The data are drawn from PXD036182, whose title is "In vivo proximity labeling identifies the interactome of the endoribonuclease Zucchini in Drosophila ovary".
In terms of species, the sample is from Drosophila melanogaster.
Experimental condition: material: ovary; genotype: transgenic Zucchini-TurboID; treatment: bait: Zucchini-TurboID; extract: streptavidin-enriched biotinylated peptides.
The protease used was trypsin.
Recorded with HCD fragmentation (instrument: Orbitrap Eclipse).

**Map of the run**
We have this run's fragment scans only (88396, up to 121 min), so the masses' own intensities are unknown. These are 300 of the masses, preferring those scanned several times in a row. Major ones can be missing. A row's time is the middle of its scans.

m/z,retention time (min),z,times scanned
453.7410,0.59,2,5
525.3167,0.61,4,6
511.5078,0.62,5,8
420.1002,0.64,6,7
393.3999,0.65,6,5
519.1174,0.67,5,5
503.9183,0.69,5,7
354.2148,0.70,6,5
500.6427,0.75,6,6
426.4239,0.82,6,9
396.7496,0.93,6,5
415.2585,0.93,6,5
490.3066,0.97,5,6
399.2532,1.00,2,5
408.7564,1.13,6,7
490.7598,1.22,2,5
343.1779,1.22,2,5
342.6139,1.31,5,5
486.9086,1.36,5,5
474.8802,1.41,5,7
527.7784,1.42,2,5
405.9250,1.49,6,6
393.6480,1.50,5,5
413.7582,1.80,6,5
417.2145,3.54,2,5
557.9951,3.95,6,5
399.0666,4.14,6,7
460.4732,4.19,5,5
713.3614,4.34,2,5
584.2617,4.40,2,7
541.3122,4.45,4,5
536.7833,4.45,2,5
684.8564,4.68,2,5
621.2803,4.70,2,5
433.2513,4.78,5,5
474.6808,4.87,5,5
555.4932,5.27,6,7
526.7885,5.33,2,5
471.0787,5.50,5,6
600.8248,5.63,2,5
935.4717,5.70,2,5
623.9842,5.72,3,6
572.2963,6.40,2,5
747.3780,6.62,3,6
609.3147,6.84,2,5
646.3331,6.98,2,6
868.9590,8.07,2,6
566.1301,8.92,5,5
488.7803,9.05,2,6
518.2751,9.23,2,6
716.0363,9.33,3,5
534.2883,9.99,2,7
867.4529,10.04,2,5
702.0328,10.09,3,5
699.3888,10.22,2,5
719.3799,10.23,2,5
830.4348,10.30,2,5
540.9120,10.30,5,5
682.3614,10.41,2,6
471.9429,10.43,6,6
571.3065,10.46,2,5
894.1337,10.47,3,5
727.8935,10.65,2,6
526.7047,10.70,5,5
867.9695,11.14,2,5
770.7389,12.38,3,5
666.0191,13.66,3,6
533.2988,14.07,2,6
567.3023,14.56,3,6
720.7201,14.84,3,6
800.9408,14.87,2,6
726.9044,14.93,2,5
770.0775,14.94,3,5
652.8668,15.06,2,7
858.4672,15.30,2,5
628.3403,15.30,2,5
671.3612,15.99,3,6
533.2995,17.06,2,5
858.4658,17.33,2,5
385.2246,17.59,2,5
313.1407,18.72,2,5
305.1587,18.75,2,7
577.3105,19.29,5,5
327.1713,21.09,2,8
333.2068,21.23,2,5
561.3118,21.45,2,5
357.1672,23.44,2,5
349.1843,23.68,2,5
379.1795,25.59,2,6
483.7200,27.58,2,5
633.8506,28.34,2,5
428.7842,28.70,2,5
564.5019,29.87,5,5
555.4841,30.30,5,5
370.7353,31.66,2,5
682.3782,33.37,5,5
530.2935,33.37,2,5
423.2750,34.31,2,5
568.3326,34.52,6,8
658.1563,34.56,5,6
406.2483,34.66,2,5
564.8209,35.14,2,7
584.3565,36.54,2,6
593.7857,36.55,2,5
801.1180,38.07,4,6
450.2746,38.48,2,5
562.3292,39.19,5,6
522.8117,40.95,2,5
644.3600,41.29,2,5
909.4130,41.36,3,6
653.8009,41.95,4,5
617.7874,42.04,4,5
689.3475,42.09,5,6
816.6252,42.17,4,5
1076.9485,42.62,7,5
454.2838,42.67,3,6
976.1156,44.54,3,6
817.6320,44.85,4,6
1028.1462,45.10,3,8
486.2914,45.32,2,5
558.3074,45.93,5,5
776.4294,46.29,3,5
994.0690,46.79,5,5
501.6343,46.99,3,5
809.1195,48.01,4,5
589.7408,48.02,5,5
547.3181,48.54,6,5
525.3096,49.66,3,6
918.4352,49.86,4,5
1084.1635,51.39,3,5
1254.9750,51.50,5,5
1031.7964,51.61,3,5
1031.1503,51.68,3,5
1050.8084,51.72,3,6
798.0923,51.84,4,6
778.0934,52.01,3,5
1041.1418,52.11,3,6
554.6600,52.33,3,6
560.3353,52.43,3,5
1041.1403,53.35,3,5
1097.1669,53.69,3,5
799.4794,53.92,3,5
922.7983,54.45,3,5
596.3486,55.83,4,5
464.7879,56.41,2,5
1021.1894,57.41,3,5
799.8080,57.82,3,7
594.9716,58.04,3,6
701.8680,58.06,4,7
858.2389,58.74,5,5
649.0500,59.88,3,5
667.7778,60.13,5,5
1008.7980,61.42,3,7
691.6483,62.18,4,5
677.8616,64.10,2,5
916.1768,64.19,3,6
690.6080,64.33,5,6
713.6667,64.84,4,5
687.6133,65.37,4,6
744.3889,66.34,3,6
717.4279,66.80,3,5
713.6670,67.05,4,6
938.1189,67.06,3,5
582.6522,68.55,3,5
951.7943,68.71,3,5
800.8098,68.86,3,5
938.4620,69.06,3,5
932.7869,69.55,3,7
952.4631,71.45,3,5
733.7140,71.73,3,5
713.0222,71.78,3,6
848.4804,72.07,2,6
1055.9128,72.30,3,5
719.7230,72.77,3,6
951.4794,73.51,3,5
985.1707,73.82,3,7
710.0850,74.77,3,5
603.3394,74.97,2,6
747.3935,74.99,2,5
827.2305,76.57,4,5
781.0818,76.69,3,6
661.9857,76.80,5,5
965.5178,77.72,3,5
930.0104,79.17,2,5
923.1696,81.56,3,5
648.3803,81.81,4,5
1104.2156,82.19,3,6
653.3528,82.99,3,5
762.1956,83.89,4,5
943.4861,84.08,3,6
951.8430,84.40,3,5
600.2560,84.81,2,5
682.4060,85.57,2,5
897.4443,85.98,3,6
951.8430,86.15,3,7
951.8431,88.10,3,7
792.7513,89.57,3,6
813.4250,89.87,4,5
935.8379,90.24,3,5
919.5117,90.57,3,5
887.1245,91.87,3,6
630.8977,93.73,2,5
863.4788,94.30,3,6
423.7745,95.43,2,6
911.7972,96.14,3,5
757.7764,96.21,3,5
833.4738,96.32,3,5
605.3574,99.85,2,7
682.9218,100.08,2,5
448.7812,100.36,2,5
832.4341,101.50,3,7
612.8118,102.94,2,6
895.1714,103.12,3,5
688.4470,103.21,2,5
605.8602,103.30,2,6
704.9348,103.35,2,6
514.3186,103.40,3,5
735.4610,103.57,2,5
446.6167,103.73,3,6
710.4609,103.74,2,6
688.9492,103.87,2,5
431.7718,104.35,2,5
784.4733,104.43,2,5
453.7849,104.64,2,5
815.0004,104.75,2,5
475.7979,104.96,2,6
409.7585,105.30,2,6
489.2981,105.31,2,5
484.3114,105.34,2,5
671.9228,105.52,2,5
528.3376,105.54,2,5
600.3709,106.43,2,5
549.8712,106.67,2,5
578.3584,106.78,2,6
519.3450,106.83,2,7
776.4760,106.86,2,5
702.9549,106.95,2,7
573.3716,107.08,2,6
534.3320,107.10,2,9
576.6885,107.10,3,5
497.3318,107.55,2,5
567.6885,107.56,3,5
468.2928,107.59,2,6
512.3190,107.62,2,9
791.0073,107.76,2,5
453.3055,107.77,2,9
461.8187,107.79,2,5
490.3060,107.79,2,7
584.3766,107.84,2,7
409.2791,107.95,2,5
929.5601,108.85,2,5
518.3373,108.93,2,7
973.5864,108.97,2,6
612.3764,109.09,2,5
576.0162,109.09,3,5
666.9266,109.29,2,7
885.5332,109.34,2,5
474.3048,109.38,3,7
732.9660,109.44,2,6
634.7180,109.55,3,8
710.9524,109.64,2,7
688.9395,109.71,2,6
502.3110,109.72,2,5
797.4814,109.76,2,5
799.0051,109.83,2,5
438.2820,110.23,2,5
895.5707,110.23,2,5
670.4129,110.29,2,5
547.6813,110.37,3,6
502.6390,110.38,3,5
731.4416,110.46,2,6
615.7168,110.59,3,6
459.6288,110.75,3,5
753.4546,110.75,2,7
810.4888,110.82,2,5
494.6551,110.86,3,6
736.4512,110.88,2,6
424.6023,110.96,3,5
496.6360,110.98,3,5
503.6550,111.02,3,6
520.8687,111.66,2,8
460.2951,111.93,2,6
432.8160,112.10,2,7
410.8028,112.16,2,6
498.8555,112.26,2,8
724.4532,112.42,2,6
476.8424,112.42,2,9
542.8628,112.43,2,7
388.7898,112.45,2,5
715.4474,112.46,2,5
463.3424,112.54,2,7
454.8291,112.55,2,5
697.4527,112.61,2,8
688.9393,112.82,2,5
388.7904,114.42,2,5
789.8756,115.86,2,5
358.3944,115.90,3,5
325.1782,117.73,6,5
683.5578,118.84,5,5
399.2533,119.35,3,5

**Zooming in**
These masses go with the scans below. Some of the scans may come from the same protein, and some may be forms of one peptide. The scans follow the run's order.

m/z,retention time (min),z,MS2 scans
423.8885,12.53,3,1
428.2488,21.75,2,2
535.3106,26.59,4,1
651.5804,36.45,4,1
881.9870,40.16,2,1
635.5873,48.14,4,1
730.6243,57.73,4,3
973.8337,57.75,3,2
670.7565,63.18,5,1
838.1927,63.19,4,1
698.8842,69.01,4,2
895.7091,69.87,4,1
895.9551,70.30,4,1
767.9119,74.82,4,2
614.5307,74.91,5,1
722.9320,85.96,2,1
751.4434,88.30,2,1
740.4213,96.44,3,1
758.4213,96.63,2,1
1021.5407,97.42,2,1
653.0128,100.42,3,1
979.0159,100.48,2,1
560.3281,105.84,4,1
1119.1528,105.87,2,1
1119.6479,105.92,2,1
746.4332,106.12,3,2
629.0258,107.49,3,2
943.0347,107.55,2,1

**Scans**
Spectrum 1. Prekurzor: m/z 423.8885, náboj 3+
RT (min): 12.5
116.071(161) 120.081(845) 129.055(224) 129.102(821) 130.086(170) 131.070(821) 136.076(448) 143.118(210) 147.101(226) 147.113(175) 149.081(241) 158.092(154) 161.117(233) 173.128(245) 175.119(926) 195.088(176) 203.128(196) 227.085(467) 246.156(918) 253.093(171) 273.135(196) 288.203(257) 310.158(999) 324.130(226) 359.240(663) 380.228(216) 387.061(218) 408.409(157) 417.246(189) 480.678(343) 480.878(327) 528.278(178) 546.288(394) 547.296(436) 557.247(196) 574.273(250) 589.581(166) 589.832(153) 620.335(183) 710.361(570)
Peak labels: 120.081: F immonium; 158.092: y1-NH3; 175.119: y1; 246.156: y2; 359.240: y3; 557.247: b6
Putative peptide: FGHGSAK[Biotin]LAR
Match probability: 40%
Protein: ATP-binding cassette sub-family F member 2 (Dmel\CG9281, Q9VXR5), if the peptide is right

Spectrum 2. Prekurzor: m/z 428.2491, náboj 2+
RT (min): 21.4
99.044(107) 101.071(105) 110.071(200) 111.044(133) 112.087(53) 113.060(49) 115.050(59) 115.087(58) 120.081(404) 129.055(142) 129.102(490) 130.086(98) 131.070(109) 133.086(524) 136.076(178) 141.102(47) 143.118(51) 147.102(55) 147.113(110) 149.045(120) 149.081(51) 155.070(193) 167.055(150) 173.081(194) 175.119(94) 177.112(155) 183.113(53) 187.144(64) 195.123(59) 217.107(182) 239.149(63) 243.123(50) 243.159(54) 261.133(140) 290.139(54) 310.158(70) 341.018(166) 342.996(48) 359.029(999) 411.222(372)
Peak labels: no ion series assigned
Putative peptide: none found

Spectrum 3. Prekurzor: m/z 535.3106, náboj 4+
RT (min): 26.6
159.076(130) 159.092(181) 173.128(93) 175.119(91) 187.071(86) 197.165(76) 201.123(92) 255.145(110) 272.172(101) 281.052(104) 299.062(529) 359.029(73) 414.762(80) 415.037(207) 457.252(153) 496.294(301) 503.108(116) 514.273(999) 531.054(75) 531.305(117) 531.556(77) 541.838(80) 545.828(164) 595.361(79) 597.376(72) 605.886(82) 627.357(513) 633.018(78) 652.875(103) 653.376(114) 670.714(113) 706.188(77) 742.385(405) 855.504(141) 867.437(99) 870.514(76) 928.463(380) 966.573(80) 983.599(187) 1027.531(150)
Peak labels: 159.092: W immonium; 173.128: internal-VT-CO; 175.119: y1; 201.123: internal-VT; 255.145: y2-NH3; 272.172: y2; 457.252: y4; 514.273: y5; 531.054: precursor-NH3^4; 531.305: precursor-NH3^4 iso1; 531.556: precursor-NH3^4 iso2; 597.376: b11-NH3^2; 605.886: b11^2; 627.357: y6; 633.018: y17^3; 653.376: b6-NH3; 670.714: y18^3; 742.385: y7; 870.514: b8; 928.463: y8; 966.573: b9-NH3; 983.599: b9; 1027.531: y9
Putative peptide: KITRGNVTIKVWDIGGQPR
Match probability: 99%
Protein: ADP-ribosylation factor-like protein 8 (Arl8, Q9VHV5)

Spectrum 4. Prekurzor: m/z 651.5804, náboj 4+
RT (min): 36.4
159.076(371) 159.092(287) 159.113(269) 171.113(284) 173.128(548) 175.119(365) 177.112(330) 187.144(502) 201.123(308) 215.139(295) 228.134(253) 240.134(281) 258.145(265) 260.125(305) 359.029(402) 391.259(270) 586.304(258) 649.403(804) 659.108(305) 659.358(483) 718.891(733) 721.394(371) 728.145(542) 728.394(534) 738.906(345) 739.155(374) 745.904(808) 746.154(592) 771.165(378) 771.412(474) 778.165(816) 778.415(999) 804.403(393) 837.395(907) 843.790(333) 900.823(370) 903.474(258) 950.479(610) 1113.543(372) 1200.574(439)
Peak labels: 159.076: b2; 260.125: b3; 659.358: y5-H2O; 837.395: y6; 950.479: y7; 1113.543: y8; 1200.574: y9
Putative peptide: TGTLTTNRMTVVQSYIC[Carbamidomethyl]EKLC[Carbamidomethyl]K
Match probability: 90%
Protein: Calcium-transporting ATPase (PMCA, Q59DP9)

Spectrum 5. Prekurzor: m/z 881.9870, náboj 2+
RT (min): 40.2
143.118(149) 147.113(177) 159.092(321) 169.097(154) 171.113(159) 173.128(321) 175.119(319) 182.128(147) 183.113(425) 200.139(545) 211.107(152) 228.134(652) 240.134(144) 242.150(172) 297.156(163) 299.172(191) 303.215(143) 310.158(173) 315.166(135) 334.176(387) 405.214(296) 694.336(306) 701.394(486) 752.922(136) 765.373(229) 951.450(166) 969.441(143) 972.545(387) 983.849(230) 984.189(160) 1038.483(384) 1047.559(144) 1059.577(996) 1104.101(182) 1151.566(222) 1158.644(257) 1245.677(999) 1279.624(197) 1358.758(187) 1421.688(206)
Peak labels: 143.118: a2; 171.113: b2; 175.119: y1; 334.176: b3; 405.214: b4; 701.394: y6; 972.545: y9; 1059.577: y10; 1158.644: y11; 1245.677: y12; 1358.758: y13
Putative peptide: GIYAISVSGTLPQSTLR
Match probability: 99%
Protein: Transcription elongation factor SPT4 (spt4, Q9TVQ5)

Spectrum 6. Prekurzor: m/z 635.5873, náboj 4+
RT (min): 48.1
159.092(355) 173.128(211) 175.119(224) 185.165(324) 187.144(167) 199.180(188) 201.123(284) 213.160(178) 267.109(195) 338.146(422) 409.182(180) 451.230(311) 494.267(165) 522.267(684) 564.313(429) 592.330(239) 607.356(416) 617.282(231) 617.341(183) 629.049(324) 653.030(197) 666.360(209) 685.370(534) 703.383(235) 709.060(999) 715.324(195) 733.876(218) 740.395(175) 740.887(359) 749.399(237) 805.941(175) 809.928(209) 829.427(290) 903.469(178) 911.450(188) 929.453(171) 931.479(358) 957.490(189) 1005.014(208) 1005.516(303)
Peak labels: 159.092: W immonium; 175.119: y1; 592.330: y10^2; 685.370: y11^2; 715.324: b6; 740.395: y12-H2O^2; 740.887: y12-NH3^2; 749.399: y12^2; 805.941: y13^2; 829.427: y7; 911.450: b8-H2O; 929.453: b8; 957.490: y8
Putative peptide: EKDNIDITLQWLIQHSKSQSR
Match probability: 90%
Protein: ADP-ribosylation factor-like protein 8 (Arl8, Q9VHV5)

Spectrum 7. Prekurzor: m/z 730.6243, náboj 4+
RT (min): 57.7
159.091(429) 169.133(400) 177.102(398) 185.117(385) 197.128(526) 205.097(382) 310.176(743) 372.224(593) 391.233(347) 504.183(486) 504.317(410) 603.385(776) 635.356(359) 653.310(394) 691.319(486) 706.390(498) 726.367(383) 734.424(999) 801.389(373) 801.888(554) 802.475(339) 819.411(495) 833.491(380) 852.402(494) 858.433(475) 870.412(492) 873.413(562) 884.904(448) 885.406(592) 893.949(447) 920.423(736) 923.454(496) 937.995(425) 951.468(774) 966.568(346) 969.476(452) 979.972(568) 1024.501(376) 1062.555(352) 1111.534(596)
Peak labels: 159.091: W immonium; 169.133: a2; 197.128: b2; 310.176: y2; 391.233: b4; 504.317: internal-PPPVI; 603.385: b6; 635.356: internal-PPPVIM; 706.390: y5; 726.367: precursor-NH3^4; 734.424: b7; 833.491: b8; 873.413: y13^2; 979.972: y15^2
Putative peptide: VPPPVIMVQNVNFRYNDETPWIYK
Match probability: 90%
Protein: ATP-binding cassette sub-family F member 2 (Dmel\CG9281, Q9VXR5)

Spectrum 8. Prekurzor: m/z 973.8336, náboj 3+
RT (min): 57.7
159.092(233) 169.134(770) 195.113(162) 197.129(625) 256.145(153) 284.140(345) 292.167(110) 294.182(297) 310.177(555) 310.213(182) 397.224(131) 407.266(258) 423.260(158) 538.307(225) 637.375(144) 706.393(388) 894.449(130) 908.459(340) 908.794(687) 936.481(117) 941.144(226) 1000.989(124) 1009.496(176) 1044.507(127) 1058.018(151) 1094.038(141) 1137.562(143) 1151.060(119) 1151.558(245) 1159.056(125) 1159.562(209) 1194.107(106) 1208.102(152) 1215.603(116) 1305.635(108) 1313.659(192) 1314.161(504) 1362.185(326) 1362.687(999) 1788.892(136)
The same neutral mass as scan 7, at another charge and at about the same time. Recurring here: scan 7's b2, y2 and y5.
Peak labels: 159.092: W immonium; 169.134: a2; 197.129: b2; 292.167: y2-H2O; 294.182: b3; 310.177: y2; 310.213: internal-PVI; 397.224: internal-PWI; 407.266: internal-PPVI; 423.260: y3; 538.307: internal-PPVIM; 637.375: internal-PPVIMV; 706.393: y5; 908.459: y22^3; 908.794: y22^3 iso1; 936.481: y7; 1159.056: y18^2; 1159.562: y18^2 iso1; 1215.603: y19^2; 1313.659: y21^2; 1314.161: y21^2 iso1; 1362.185: y22^2; 1362.687: y22^2 iso1
Putative peptide: VPPPVIMVQNVNFRYNDETPWIYK
Match probability: 90%
Protein: ATP-binding cassette sub-family F member 2 (Dmel\CG9281, Q9VXR5)

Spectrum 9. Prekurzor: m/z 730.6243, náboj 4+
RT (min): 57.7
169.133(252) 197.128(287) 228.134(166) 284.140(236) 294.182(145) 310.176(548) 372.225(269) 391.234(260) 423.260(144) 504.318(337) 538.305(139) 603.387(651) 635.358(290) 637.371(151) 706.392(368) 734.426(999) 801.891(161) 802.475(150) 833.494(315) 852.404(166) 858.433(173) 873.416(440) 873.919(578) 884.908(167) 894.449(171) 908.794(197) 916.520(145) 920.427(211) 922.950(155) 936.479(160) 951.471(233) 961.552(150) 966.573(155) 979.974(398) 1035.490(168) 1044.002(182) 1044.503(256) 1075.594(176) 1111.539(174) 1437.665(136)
The same precursor as scan 7 and at about the same time. The peaks in common include that scan's b4, b6, b7, b8, y2, y5, y13^2 and y15^2.
Peak labels: 169.133: a2; 197.128: b2; 228.134: internal-VQ; 284.140: internal-PW; 294.182: b3; 310.176: y2; 391.234: b4; 423.260: y3; 504.318: internal-PPPVI; 538.305: internal-PPVIM; 603.387: b6; 635.358: internal-PPPVIM; 637.371: internal-PPVIMV; 706.392: y5; 734.426: b7; 833.494: b8; 873.416: y13^2; 873.919: y13^2 iso1; 922.950: y14^2; 936.479: y7; 961.552: b9; 979.974: y15^2; 1035.490: y16-NH3^2; 1044.002: y16^2; 1044.503: y16^2 iso1; 1075.594: b10
Putative peptide: VPPPVIMVQNVNFRYNDETPWIYK
Match probability: 75%
Lower-ranked matches: PVPPVIMVQNVNFRYNDETPWIYK [20%]
The order of two neighbouring residues is in doubt.
Protein: ATP-binding cassette sub-family F member 2 (Dmel\CG9281, Q9VXR5), if the peptide is right

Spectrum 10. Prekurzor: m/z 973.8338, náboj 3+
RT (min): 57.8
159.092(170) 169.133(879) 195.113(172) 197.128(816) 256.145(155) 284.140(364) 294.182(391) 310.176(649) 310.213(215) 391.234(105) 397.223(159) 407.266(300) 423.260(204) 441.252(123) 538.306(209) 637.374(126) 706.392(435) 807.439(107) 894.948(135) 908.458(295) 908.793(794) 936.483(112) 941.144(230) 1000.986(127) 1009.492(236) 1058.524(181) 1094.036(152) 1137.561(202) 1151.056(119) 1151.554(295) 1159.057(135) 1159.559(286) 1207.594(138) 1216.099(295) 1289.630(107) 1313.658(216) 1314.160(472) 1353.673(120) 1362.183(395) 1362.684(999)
Same precursor as scan 8 and at about the same time. The peaks in common include that scan's y2, y3, y5, y7, y18^2, y21^2, y22^2 and y22^3.
Peak labels: 159.092: W immonium; 169.133: a2; 195.113: internal-PP; 197.128: b2; 256.145: internal-PW-CO; 284.140: internal-PW; 294.182: b3; 310.176: y2; 310.213: internal-PVI; 391.234: b4; 397.223: internal-PWI; 407.266: internal-PPVI; 423.260: y3; 441.252: internal-PVIM; 538.306: internal-PPVIM; 637.374: internal-PPVIMV; 706.392: y5; 807.439: y6; 908.458: y22^3; 908.793: y22^3 iso1; 936.483: y7; 1159.057: y18^2; 1159.559: y18^2 iso1; 1313.658: y21^2; 1314.160: y21^2 iso1; 1353.673: y22-NH3^2; 1362.183: y22^2; 1362.684: y22^2 iso1
Putative peptide: VPPPVIMVQNVNFRYNDETPWIYK
Match probability: 90%
Protein: ATP-binding cassette sub-family F member 2 (Dmel\CG9281, Q9VXR5)

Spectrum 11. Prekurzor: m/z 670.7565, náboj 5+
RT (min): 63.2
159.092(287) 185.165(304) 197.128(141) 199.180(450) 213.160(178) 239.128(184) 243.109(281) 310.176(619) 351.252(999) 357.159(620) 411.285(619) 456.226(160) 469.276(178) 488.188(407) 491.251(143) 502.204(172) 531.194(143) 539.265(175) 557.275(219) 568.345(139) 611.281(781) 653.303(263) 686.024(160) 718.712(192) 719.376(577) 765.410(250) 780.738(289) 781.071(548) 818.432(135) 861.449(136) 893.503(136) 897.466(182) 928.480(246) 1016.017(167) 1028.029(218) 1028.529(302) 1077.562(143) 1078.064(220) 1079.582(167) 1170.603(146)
Peak labels: 159.092: W immonium; 199.180: a2; 310.176: y2; 469.276: b4; 568.345: b5; 718.712: y18^3; 765.410: y7; 780.738: y19^3; 781.071: y19^3 iso1; 818.432: y20^3; 861.449: y21^3; 893.503: y8; 897.466: b8; 1028.029: y17^2; 1028.529: y17^2 iso1; 1077.562: y18^2; 1078.064: y18^2 iso1; 1079.582: y9; 1170.603: y19^2
Putative peptide: LINQVAEEIWVC[Carbamidomethyl]EKETVTKWKGGILDYK
Match probability: 90%
Protein: ATP-binding cassette sub-family F member 2 (Dmel\CG9281, Q9VXR5)

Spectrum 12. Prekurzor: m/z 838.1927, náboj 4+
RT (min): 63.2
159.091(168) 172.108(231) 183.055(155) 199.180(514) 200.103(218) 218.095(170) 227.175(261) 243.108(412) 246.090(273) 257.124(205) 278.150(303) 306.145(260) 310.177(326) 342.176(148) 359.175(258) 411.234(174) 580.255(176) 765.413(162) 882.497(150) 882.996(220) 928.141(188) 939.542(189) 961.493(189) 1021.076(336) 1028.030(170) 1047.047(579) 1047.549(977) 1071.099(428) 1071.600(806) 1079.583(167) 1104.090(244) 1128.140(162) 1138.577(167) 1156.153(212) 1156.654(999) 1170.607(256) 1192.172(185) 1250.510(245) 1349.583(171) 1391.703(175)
Same neutral mass as scan 11, at another charge and at about the same time. The peaks in common include scan 11's y2, y7, y9, y17^2 and y19^2.
Peak labels: 159.091: W immonium; 199.180: a2; 227.175: b2; 310.177: y2; 342.176: internal-NQV; 765.413: y7; 928.141: y23^3; 1028.030: y17^2; 1079.583: y9; 1170.607: y19^2; 1391.703: y23^2
Putative peptide: LINQVAEEIWVC[Carbamidomethyl]EKETVTKWKGGILDYK
Match probability: 90%
Protein: ATP-binding cassette sub-family F member 2 (Dmel\CG9281, Q9VXR5)

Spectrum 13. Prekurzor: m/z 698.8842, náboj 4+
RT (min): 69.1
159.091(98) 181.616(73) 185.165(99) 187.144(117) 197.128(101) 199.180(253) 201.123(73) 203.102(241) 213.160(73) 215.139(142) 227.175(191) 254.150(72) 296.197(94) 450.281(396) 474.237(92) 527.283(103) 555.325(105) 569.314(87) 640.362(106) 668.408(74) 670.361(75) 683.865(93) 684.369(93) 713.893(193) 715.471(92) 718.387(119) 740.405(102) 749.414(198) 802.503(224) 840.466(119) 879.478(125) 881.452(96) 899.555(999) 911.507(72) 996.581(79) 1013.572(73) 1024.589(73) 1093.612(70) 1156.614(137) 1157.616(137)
Peak labels: 199.180: a2; 201.123: y4-NH3^2; 227.175: b2; 555.325: y5; 668.408: y6; 996.581: y9; 1156.614: y10; 1157.616: y10 iso1
Putative peptide: ILVLISHSQDFLNGVC[Carbamidomethyl]TNIIHLTGK
Match probability: 60%
Protein: ATP-binding cassette sub-family F member 2 (Dmel\CG9281, Q9VXR5), if the peptide is right

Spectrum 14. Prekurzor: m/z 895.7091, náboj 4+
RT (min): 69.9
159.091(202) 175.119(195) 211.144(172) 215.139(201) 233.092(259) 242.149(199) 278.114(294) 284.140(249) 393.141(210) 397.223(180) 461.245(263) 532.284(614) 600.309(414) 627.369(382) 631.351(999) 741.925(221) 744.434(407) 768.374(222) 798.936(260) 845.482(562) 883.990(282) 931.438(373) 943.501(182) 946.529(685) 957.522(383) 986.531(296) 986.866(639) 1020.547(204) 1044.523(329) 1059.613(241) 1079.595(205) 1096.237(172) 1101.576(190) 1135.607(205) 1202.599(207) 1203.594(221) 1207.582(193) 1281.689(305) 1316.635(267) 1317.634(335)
Peak labels: 159.091: W immonium; 278.114: b2; 393.141: b3; 397.223: internal-PWI; 600.309: y7; 627.369: y13^2; 798.936: y16^2; 883.990: y18^2; 957.522: y19^2; 986.531: y27^3; 986.866: y27^3 iso1; 1101.576: y30^3; 1135.607: y22^2
Putative peptide: YNDETPWIYKNLEFGIDLDTRLALVGPNGAGK
Match probability: 90%
Protein: ATP-binding cassette sub-family F member 2 (Dmel\CG9281, Q9VXR5)
Probably co-isolated: IGQM[Oxidation]GLGVAVLGGVVNSALYNVEGGHR (3+), giving 175.119: y1; 768.374: y7; 931.438: y8; 1044.523: y9; 1316.635: y12

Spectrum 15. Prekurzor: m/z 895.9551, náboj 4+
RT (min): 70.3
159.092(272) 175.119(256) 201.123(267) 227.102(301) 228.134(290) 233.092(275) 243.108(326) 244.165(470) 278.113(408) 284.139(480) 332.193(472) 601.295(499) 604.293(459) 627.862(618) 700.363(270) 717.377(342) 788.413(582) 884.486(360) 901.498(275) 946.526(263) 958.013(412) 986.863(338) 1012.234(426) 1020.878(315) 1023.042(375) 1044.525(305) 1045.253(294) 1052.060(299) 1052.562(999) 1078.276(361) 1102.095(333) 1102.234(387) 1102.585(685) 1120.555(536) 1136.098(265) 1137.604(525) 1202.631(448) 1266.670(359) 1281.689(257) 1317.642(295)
Compared with scan 14, the neutral mass is about 0.98 Da heavier. Recurring here: that scan's b2. Moved by the same mass, divided by the ion's charge: scan 14's y7 to 601.295, y13^2 to 627.862, y19^2 to 958.013, y22^2 to 1136.098, y27^3 to 986.863.
Peak labels: 159.092: W immonium; 278.113: b2; 332.193: y4; 601.295: y7; 627.862: y13^2; 700.363: y8; 884.486: y10; 958.013: y19^2; 986.863: y27^3; 1136.098: y22^2; 1281.689: y24^2
Putative peptide: YNDETPWIYKNLEFGIDLDTRLALVGPN[Deamidated]GAGK
Match probability: 85%
Protein: ATP-binding cassette sub-family F member 2 (Dmel\CG9281, Q9VXR5)

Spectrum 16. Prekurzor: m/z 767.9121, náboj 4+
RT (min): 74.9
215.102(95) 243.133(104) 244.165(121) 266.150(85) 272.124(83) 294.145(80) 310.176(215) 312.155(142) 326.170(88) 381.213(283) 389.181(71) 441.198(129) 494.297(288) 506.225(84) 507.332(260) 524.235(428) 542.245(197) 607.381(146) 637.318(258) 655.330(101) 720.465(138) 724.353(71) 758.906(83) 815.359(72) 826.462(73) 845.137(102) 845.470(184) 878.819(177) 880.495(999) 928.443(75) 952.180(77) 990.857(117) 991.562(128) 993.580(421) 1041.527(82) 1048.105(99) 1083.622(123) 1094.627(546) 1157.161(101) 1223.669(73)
Peak labels: 215.102: b2; 244.165: y2; 272.124: b3; 845.137: y23^3; 845.470: y23^3 iso1; 878.819: y24^3; 952.180: y26^3; 991.562: y18^2; 1048.105: y19^2; 1083.622: y20^2; 1157.161: y21^2
Putative peptide: VDGYTGYFALC[Carbamidomethyl]AAIKRAIKEGVDVINPK
Match probability: 90%
Protein: Queuosine 5'-phosphate N-glycosylase/hydrolase (Dmel\CG9752, Q9W2I2)

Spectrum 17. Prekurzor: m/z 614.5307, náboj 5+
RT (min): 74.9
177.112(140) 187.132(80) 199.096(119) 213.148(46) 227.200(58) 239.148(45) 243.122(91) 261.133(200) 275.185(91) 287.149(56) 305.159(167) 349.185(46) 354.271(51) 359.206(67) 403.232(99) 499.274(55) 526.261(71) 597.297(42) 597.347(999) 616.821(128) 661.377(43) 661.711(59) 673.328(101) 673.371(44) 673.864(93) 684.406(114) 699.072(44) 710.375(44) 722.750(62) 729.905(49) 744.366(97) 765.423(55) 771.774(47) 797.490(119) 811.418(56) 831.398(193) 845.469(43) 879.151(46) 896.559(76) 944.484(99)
Peak labels: 597.347: y11-H2O^2; 661.377: y18^3; 661.711: y18^3 iso1; 699.072: y19^3; 722.750: y20^3; 771.774: y21^3
Putative peptide: VDGYTGYFALC[Carbamidomethyl]AAIKRAIKEGVDVINPK
Match probability: 60%
Protein: Queuosine 5'-phosphate N-glycosylase/hydrolase (Dmel\CG9752, Q9W2I2), if the peptide is right
Probably co-isolated: KVPPYVLVLSAFTSYR (3+), giving 526.261: y4; 673.328: y5; 684.406: b6; 744.366: y6; 797.490: b7; 831.398: y7; 896.559: b8; 944.484: y8

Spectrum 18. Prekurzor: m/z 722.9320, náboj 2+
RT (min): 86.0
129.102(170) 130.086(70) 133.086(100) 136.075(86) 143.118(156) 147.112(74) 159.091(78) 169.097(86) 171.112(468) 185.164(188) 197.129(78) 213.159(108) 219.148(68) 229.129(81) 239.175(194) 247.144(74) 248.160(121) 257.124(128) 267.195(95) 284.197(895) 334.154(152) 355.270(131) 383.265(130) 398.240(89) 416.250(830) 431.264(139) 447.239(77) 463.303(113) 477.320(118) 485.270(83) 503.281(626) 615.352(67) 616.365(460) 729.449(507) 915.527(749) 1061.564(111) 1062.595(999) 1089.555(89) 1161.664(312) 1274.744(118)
Peak labels: 129.102: y1-H2O; 130.086: y1-NH3; 143.118: a2; 147.112: y1; 159.091: W immonium; 169.097: internal-PA; 171.112: b2; 185.164: internal-LV-CO; 213.159: internal-LV; 219.148: internal-VF-CO; 247.144: internal-VF; 248.160: y2; 284.197: b3; 334.154: internal-FW; 355.270: a4; 383.265: b4; 398.240: y4-H2O; 416.250: y4; 431.264: internal-ALVF; 447.239: internal-FWL; 485.270: y5-H2O; 503.281: y5; 616.365: y6; 729.449: y7; 915.527: y8; 1062.595: y9; 1161.664: y10; 1274.744: y11
Putative peptide: VALVFWLLSPATK
Match probability: 99%
Protein: Receptor expression enhancing protein A, isoform I (ReepA, A0A0B4JCU3)

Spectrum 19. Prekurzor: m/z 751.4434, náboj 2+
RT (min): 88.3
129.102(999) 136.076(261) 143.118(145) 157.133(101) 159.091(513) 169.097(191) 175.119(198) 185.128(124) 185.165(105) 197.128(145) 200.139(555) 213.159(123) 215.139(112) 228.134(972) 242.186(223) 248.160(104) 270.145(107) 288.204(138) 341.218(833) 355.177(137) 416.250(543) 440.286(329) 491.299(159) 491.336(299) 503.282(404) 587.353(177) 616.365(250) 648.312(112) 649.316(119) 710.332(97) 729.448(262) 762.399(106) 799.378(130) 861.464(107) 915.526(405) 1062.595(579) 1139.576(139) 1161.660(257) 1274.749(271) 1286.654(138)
Relative to scan 18, this peptide measures about 57.02 Da heavier. Recurring here: that scan's y4, y5, y6, y7, y8, y9, y10 and y11. Shifted by that mass: scan 18's b2 to 228.134, b3 to 341.218, b4 to 440.286.
Peak labels: 129.102: a1; 157.133: internal-AL-CO; 159.091: W immonium; 169.097: internal-PA; 185.128: internal-AL; 185.165: internal-LV-CO; 200.139: a2; 213.159: internal-LV; 228.134: b2; 248.160: y2; 270.145: internal-PAT; 341.218: b3; 416.250: y4; 440.286: b4; 503.282: y5; 587.353: b5; 616.365: y6; 729.448: y7; 915.526: y8; 1062.595: y9; 1161.660: y10; 1274.749: y11
Putative peptide: [Carbamidomethyl]-VALVFWLLSPATK
Match probability: 70%
Protein: Receptor expression enhancing protein A, isoform I (ReepA, A0A0B4JCU3), if the peptide is right

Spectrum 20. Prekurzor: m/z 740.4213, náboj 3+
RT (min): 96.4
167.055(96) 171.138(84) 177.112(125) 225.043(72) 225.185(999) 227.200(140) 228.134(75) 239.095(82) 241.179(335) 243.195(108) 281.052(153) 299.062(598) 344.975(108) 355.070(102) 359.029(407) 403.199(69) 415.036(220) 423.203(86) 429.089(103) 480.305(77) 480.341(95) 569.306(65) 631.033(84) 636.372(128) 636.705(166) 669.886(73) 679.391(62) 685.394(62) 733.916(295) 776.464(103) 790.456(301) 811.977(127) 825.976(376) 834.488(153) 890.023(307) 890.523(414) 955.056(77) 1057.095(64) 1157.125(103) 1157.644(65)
Peak labels: 423.203: y3-H2O; 569.306: y4; 669.886: b12^2; 733.916: b13^2; 790.456: b14^2; 825.976: b15^2; 890.023: b16^2; 890.523: b16^2 iso1
Putative peptide: GAREIRLAMNIIQLAKQFF
Match probability: 90%
Protein: CG5272 protein (CG5272, A0AP24)

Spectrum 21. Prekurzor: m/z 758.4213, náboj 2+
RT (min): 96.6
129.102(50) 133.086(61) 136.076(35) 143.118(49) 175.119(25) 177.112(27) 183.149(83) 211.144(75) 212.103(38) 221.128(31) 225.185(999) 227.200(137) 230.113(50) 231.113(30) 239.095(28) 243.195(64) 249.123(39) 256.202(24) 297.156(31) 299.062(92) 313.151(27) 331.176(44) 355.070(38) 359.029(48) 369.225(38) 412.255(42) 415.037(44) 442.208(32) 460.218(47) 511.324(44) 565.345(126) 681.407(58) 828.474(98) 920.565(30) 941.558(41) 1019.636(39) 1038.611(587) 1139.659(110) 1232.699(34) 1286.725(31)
Peak labels: 175.119: y1; 212.103: b3-H2O; 230.113: b3; 460.218: b5-H2O; 681.407: y5; 828.474: y6; 941.558: y7; 1038.611: y8; 1139.659: y9; 1286.725: y10
Putative peptide: AGTFTPLFFVFLR
Match probability: 99%
Protein: Engulfment ABC transporter in the ovary, isoform B (Eato, Q0E8Q7)

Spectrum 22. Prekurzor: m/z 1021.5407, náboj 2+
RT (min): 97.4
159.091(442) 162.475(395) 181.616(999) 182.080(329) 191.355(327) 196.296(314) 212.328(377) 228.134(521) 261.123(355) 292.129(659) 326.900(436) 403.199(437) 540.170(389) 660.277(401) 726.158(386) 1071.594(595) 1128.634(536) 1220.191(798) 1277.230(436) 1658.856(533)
Peak labels: no ion series assigned
Putative peptide: no reliable match

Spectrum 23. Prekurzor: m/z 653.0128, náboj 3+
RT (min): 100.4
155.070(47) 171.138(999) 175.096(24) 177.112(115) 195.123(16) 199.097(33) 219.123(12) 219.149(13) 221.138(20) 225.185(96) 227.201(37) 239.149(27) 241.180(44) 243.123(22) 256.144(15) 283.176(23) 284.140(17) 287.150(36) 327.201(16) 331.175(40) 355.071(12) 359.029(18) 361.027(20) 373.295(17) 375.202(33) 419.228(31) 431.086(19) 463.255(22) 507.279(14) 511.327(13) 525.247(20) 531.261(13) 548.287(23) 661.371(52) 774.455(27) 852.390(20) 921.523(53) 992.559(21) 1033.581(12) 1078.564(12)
Peak labels: 219.149: a2; 531.261: y4-NH3; 548.287: y4; 661.371: y5; 774.455: y6; 852.390: b8; 921.523: y7; 992.559: y8
Putative peptide: VFGSFAENLAFLLQC[Carbamidomethyl]LK
Match probability: 90%
Protein: Origin recognition complex subunit 4 (Orc4, Q9W102)

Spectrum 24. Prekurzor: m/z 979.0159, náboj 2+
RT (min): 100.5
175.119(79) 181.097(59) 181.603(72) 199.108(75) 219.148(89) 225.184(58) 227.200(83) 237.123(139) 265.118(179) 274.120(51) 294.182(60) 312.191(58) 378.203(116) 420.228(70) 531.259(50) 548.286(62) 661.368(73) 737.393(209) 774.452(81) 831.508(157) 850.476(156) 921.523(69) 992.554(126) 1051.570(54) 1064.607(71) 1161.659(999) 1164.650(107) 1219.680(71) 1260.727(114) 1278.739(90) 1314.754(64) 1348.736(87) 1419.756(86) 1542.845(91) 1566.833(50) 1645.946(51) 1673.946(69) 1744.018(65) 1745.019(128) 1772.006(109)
The same neutral mass as scan 23, in a different charge state and at about the same time. The peaks in common include scan 23's y4, y5, y6, y7 and y8.
Peak labels: 219.148: a2; 420.228: y3; 531.259: y4-NH3; 548.286: y4; 661.368: y5; 774.452: y6; 921.523: y7; 992.554: y8; 1219.680: y10; 1348.736: y11; 1419.756: y12; 1566.833: y13
Putative peptide: VFGSFAENLAFLLQC[Carbamidomethyl]LK
Match probability: 99%
Protein: Origin recognition complex subunit 4 (Orc4, Q9W102)

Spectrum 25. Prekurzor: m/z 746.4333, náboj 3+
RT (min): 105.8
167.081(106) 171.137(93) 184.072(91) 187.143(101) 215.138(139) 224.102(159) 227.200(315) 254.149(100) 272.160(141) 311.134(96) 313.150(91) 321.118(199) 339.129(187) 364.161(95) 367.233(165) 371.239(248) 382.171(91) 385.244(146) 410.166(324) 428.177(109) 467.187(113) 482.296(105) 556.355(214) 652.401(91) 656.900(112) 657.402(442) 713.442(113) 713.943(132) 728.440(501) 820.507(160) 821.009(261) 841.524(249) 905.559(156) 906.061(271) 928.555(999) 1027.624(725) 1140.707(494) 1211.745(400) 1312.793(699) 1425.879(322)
Peak labels: 187.143: internal-IT-CO; 215.138: internal-IT; 254.149: internal-GIT-H2O; 272.160: internal-GIT; 313.150: internal-GPSA; 339.129: b4-H2O; 371.239: y3; 385.244: internal-GITI; 410.166: b5-H2O; 428.177: b5; 467.187: b6-H2O; 556.355: y5; 656.900: y13^2; 657.402: y6; 713.442: y14^2; 713.943: y14^2 iso1; 728.440: y7; 820.507: y16^2; 821.009: y16^2 iso1; 841.524: y8; 905.559: y18^2; 906.061: y18^2 iso1; 928.555: y9; 1027.624: y10; 1140.707: y11; 1211.745: y12; 1312.793: y13; 1425.879: y14
Putative peptide: DGPSAGITIITALVSLATGKPVR
Match probability: 99%
Protein: Lon protease homolog, mitochondrial (Lon, Q7KUT2)

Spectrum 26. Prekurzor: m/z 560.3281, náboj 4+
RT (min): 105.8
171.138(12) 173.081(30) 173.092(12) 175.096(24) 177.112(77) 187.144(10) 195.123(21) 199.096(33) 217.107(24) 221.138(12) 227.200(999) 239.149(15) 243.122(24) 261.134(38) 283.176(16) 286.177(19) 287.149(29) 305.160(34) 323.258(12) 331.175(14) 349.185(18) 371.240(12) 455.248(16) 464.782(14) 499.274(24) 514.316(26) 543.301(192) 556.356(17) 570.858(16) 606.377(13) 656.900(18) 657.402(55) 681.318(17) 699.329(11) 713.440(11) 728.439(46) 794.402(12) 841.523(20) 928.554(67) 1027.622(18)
Peak labels: 371.240: y3; 464.782: y9^2; 514.316: y10^2; 556.356: y5; 570.858: y11^2; 606.377: y12^2; 656.900: y13^2; 657.402: y6; 681.318: b8-H2O; 699.329: b8; 713.440: y14^2; 728.439: y7; 794.402: b9-H2O; 841.523: y8; 928.554: y9; 1027.622: y10
Putative peptide: DGPSAGITIITALVSLATGKPVR as its M+1 isotope
Match probability: 99%
Protein: Lon protease homolog, mitochondrial (Lon, Q7KUT2)

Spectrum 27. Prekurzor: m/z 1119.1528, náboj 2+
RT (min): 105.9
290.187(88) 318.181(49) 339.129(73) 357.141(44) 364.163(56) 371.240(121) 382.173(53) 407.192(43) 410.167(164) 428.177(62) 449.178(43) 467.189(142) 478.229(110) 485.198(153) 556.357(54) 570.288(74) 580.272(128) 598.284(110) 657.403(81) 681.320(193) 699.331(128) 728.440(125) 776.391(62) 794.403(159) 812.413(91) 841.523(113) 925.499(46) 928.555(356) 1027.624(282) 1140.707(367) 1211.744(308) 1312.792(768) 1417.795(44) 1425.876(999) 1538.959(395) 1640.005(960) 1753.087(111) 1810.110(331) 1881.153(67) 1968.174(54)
Same neutral mass as scan 25, in a different charge state and at about the same time. Shared peaks include scan 25's y7, y8, y9, y10, y11, y12, y13 and y14.
Peak labels: 339.129: b4-H2O; 357.141: b4; 371.240: y3; 410.167: b5-H2O; 428.177: b5; 467.189: b6-H2O; 485.198: b6; 556.357: y5; 570.288: a7; 580.272: b7-H2O; 598.284: b7; 657.403: y6; 681.320: b8-H2O; 699.331: b8; 728.440: y7; 794.403: b9-H2O; 812.413: b9; 841.523: y8; 925.499: b10; 928.555: y9; 1027.624: y10; 1140.707: y11; 1211.744: y12; 1312.792: y13; 1425.876: y14; 1538.959: y15; 1640.005: y16; 1753.087: y17; 1810.110: y18; 1881.153: y19; 1968.174: y20
Putative peptide: DGPSAGITIITALVSLATGKPVR
Match probability: 90%
Protein: Lon protease homolog, mitochondrial (Lon, Q7KUT2)

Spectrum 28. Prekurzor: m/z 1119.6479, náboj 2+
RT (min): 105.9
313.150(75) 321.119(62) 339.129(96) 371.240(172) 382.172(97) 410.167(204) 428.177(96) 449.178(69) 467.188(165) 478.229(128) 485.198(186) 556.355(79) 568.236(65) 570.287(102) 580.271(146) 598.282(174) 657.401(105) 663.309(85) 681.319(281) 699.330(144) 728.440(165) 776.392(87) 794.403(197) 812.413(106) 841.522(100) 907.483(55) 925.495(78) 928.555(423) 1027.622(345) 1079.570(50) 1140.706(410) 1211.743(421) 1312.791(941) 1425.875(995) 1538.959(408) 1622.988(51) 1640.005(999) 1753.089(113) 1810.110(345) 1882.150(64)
Peak labels: 313.150: internal-GPSA; 339.129: b4-H2O; 371.240: y3; 410.167: b5-H2O; 428.177: b5; 467.188: b6-H2O; 485.198: b6; 556.355: y5; 570.287: a7; 580.271: b7-H2O; 598.282: b7; 657.401: y6; 681.319: b8-H2O; 699.330: b8; 728.440: y7; 794.403: b9-H2O; 812.413: b9; 841.522: y8; 907.483: b10-H2O; 925.495: b10; 928.555: y9; 1027.622: y10; 1079.570: b12-H2O; 1140.706: y11; 1211.743: y12; 1312.791: y13; 1425.875: y14; 1538.959: y15; 1622.988: y16-NH3; 1640.005: y16; 1753.089: y17; 1810.110: y18
Putative peptide: DGPSAGITIITALVSLATGKPVR as its M+1 isotope
Match probability: 99%
Protein: Lon protease homolog, mitochondrial (Lon, Q7KUT2)

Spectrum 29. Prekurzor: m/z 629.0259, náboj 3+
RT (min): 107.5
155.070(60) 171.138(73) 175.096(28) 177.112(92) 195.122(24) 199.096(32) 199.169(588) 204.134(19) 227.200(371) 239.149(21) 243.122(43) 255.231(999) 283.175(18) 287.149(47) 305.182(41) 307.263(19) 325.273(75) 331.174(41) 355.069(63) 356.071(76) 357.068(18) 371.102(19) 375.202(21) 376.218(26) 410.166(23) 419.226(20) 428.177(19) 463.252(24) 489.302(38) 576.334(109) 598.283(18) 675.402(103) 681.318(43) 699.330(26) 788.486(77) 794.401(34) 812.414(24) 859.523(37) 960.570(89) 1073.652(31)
Compared with scan 25, this peptide measures about 352.22 Da lighter. Shared peaks include that scan's b5. Moved by the same mass: that scan's y5 to 204.134 (y2 here), y6 to 305.182 (y3 here), y7 to 376.218 (y4 here), y8 to 489.302 (y5 here), y9 to 576.334 (y6 here).
Peak labels: 204.134: y2; 305.182: y3; 376.218: y4; 410.166: b5-H2O; 428.177: b5; 489.302: y5; 576.334: y6; 598.283: b7; 675.402: y7; 681.318: b8-H2O; 699.330: b8; 788.486: y8; 794.401: b9-H2O; 812.414: b9; 859.523: y9; 960.570: y10; 1073.652: y11
Putative peptide: DGPSAGITIITALVSLATGK
Match probability: 99%
Protein: Lon protease homolog, mitochondrial (Lon, Q7KUT2)

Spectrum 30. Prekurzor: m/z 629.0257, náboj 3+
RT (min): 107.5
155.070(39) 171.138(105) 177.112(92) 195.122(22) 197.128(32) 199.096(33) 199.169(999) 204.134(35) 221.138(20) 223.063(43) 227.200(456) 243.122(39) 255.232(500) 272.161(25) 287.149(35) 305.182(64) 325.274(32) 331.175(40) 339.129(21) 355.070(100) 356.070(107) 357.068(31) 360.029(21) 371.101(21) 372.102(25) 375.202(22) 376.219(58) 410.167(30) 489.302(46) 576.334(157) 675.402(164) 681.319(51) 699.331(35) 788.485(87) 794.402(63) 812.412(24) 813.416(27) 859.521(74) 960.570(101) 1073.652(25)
The same precursor as scan 29 and at about the same time. Shared peaks include that scan's y4, y5, y6, y7, y8, y9, y10 and y11.
Peak labels: 204.134: y2; 272.161: internal-GIT; 305.182: y3; 339.129: b4-H2O; 376.219: y4; 410.167: b5-H2O; 489.302: y5; 576.334: y6; 675.402: y7; 681.319: b8-H2O; 699.331: b8; 788.485: y8; 794.402: b9-H2O; 812.412: b9; 859.521: y9; 960.570: y10; 1073.652: y11
Putative peptide: DGPSAGITIITALVSLATGK
Match probability: 99%
Protein: Lon protease homolog, mitochondrial (Lon, Q7KUT2)

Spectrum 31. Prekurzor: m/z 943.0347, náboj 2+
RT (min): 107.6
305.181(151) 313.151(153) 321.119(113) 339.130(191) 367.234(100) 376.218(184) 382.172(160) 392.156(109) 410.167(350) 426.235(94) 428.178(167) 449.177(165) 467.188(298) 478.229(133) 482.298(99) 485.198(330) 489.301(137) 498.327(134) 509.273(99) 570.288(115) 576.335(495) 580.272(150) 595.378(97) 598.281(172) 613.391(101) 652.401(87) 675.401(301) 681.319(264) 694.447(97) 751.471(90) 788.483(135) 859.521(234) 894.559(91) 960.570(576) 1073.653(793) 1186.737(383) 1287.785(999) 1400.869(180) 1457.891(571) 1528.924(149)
Same neutral mass as scan 30, at another charge and at about the same time. Recurring here: that scan's y4, y5, y6, y7, y8, y9, y10 and y11.
Peak labels: 305.181: y3; 313.151: internal-GPSA; 339.130: b4-H2O; 376.218: y4; 410.167: b5-H2O; 426.235: internal-PSAGI; 428.178: b5; 467.188: b6-H2O; 485.198: b6; 489.301: y5; 570.288: a7; 576.335: y6; 580.272: b7-H2O; 598.281: b7; 675.401: y7; 681.319: b8-H2O; 788.483: y8; 859.521: y9; 960.570: y10; 1073.653: y11; 1186.737: y12; 1287.785: y13; 1400.869: y14; 1457.891: y15; 1528.924: y16
Putative peptide: DGPSAGITIITALVSLATGK
Match probability: 99%
Protein: Lon protease homolog, mitochondrial (Lon, Q7KUT2)

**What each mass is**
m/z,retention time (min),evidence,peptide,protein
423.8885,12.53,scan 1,FGHGSAK[Biotin]LAR (only a guess),"ATP-binding cassette sub-family F member 2 (Q9VXR5), if the peptide is right"
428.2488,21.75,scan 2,not assigned,-
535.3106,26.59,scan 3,KITRGNVTIKVWDIGGQPR,Arl8
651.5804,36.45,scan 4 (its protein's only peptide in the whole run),TGTLTTNRMTVVQSYIC[Carbamidomethyl]EKLC[Carbamidomethyl]K,PMCA (rests on one peptide)
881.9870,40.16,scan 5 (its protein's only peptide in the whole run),GIYAISVSGTLPQSTLR,spt4 (rests on one peptide)
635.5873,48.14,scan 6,EKDNIDITLQWLIQHSKSQSR,Arl8
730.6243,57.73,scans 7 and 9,VPPPVIMVQNVNFRYNDETPWIYK,ATP-binding cassette sub-family F member 2 (Q9VXR5)
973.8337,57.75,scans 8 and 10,VPPPVIMVQNVNFRYNDETPWIYK,ATP-binding cassette sub-family F member 2 (Q9VXR5)
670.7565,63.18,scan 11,LINQVAEEIWVC[Carbamidomethyl]EKETVTKWKGGILDYK,ATP-binding cassette sub-family F member 2 (Q9VXR5)
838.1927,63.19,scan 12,LINQVAEEIWVC[Carbamidomethyl]EKETVTKWKGGILDYK,ATP-binding cassette sub-family F member 2 (Q9VXR5)
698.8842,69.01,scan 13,ILVLISHSQDFLNGVC[Carbamidomethyl]TNIIHLTGK (uncertain),"ATP-binding cassette sub-family F member 2 (Q9VXR5), if the peptide is right"
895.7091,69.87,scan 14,YNDETPWIYKNLEFGIDLDTRLALVGPNGAGK,ATP-binding cassette sub-family F member 2 (Q9VXR5)
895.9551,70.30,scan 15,YNDETPWIYKNLEFGIDLDTRLALVGPN[Deamidated]GAGK,ATP-binding cassette sub-family F member 2 (Q9VXR5)
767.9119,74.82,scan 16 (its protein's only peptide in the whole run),VDGYTGYFALC[Carbamidomethyl]AAIKRAIKEGVDVINPK,Queuosine 5'-phosphate N-glycosylase/hydrolase (Q9W2I2) (rests on one peptide)
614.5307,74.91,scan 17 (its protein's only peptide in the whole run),VDGYTGYFALC[Carbamidomethyl]AAIKRAIKEGVDVINPK (uncertain),"Queuosine 5'-phosphate N-glycosylase/hydrolase (Q9W2I2), if the peptide is right (rests on one peptide)"
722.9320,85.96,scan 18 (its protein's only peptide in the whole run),VALVFWLLSPATK,ReepA (rests on one peptide)
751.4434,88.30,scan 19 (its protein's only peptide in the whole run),[Carbamidomethyl]-VALVFWLLSPATK (uncertain),"ReepA, if the peptide is right (rests on one peptide)"
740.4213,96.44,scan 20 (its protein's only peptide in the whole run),GAREIRLAMNIIQLAKQFF,CG5272 protein (A0AP24) (rests on one peptide)
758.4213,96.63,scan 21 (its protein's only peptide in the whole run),AGTFTPLFFVFLR,Eato (rests on one peptide)
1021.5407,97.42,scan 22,not assigned,-
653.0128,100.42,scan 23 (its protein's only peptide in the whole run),VFGSFAENLAFLLQC[Carbamidomethyl]LK,Orc4 (rests on one peptide)
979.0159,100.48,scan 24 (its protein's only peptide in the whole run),VFGSFAENLAFLLQC[Carbamidomethyl]LK,Orc4 (rests on one peptide)
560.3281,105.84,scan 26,DGPSAGITIITALVSLATGKPVR as its M+1 isotope,Lon
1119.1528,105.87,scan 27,DGPSAGITIITALVSLATGKPVR,Lon
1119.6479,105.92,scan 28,DGPSAGITIITALVSLATGKPVR as its M+1 isotope,Lon
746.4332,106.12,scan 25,DGPSAGITIITALVSLATGKPVR,Lon
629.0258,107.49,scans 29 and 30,DGPSAGITIITALVSLATGK,Lon
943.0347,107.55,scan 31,DGPSAGITIITALVSLATGK,Lon

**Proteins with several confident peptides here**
- Scans 3 and 6: 2 peptides of ADP-ribosylation factor-like protein 8 (Arl8, Q9VHV5). These scans cover residues 59-77 and 166-186 of its 186 residues.
- Scans 7, 8, 10, 11, 12, 14 and 15: 3 peptides of ATP-binding cassette sub-family F member 2 (Dmel\CG9281, Q9VXR5). These scans cover residues 381-426 and 565-592 of its 611 residues. Scans 1, 9 and 13 may belong here too.
- Scans 25, 26, 27, 28, 29, 30 and 31: 2 peptides of Lon protease homolog, mitochondrial (Lon, Q7KUT2). These scans cover residues 895-917 of its 1024 residues.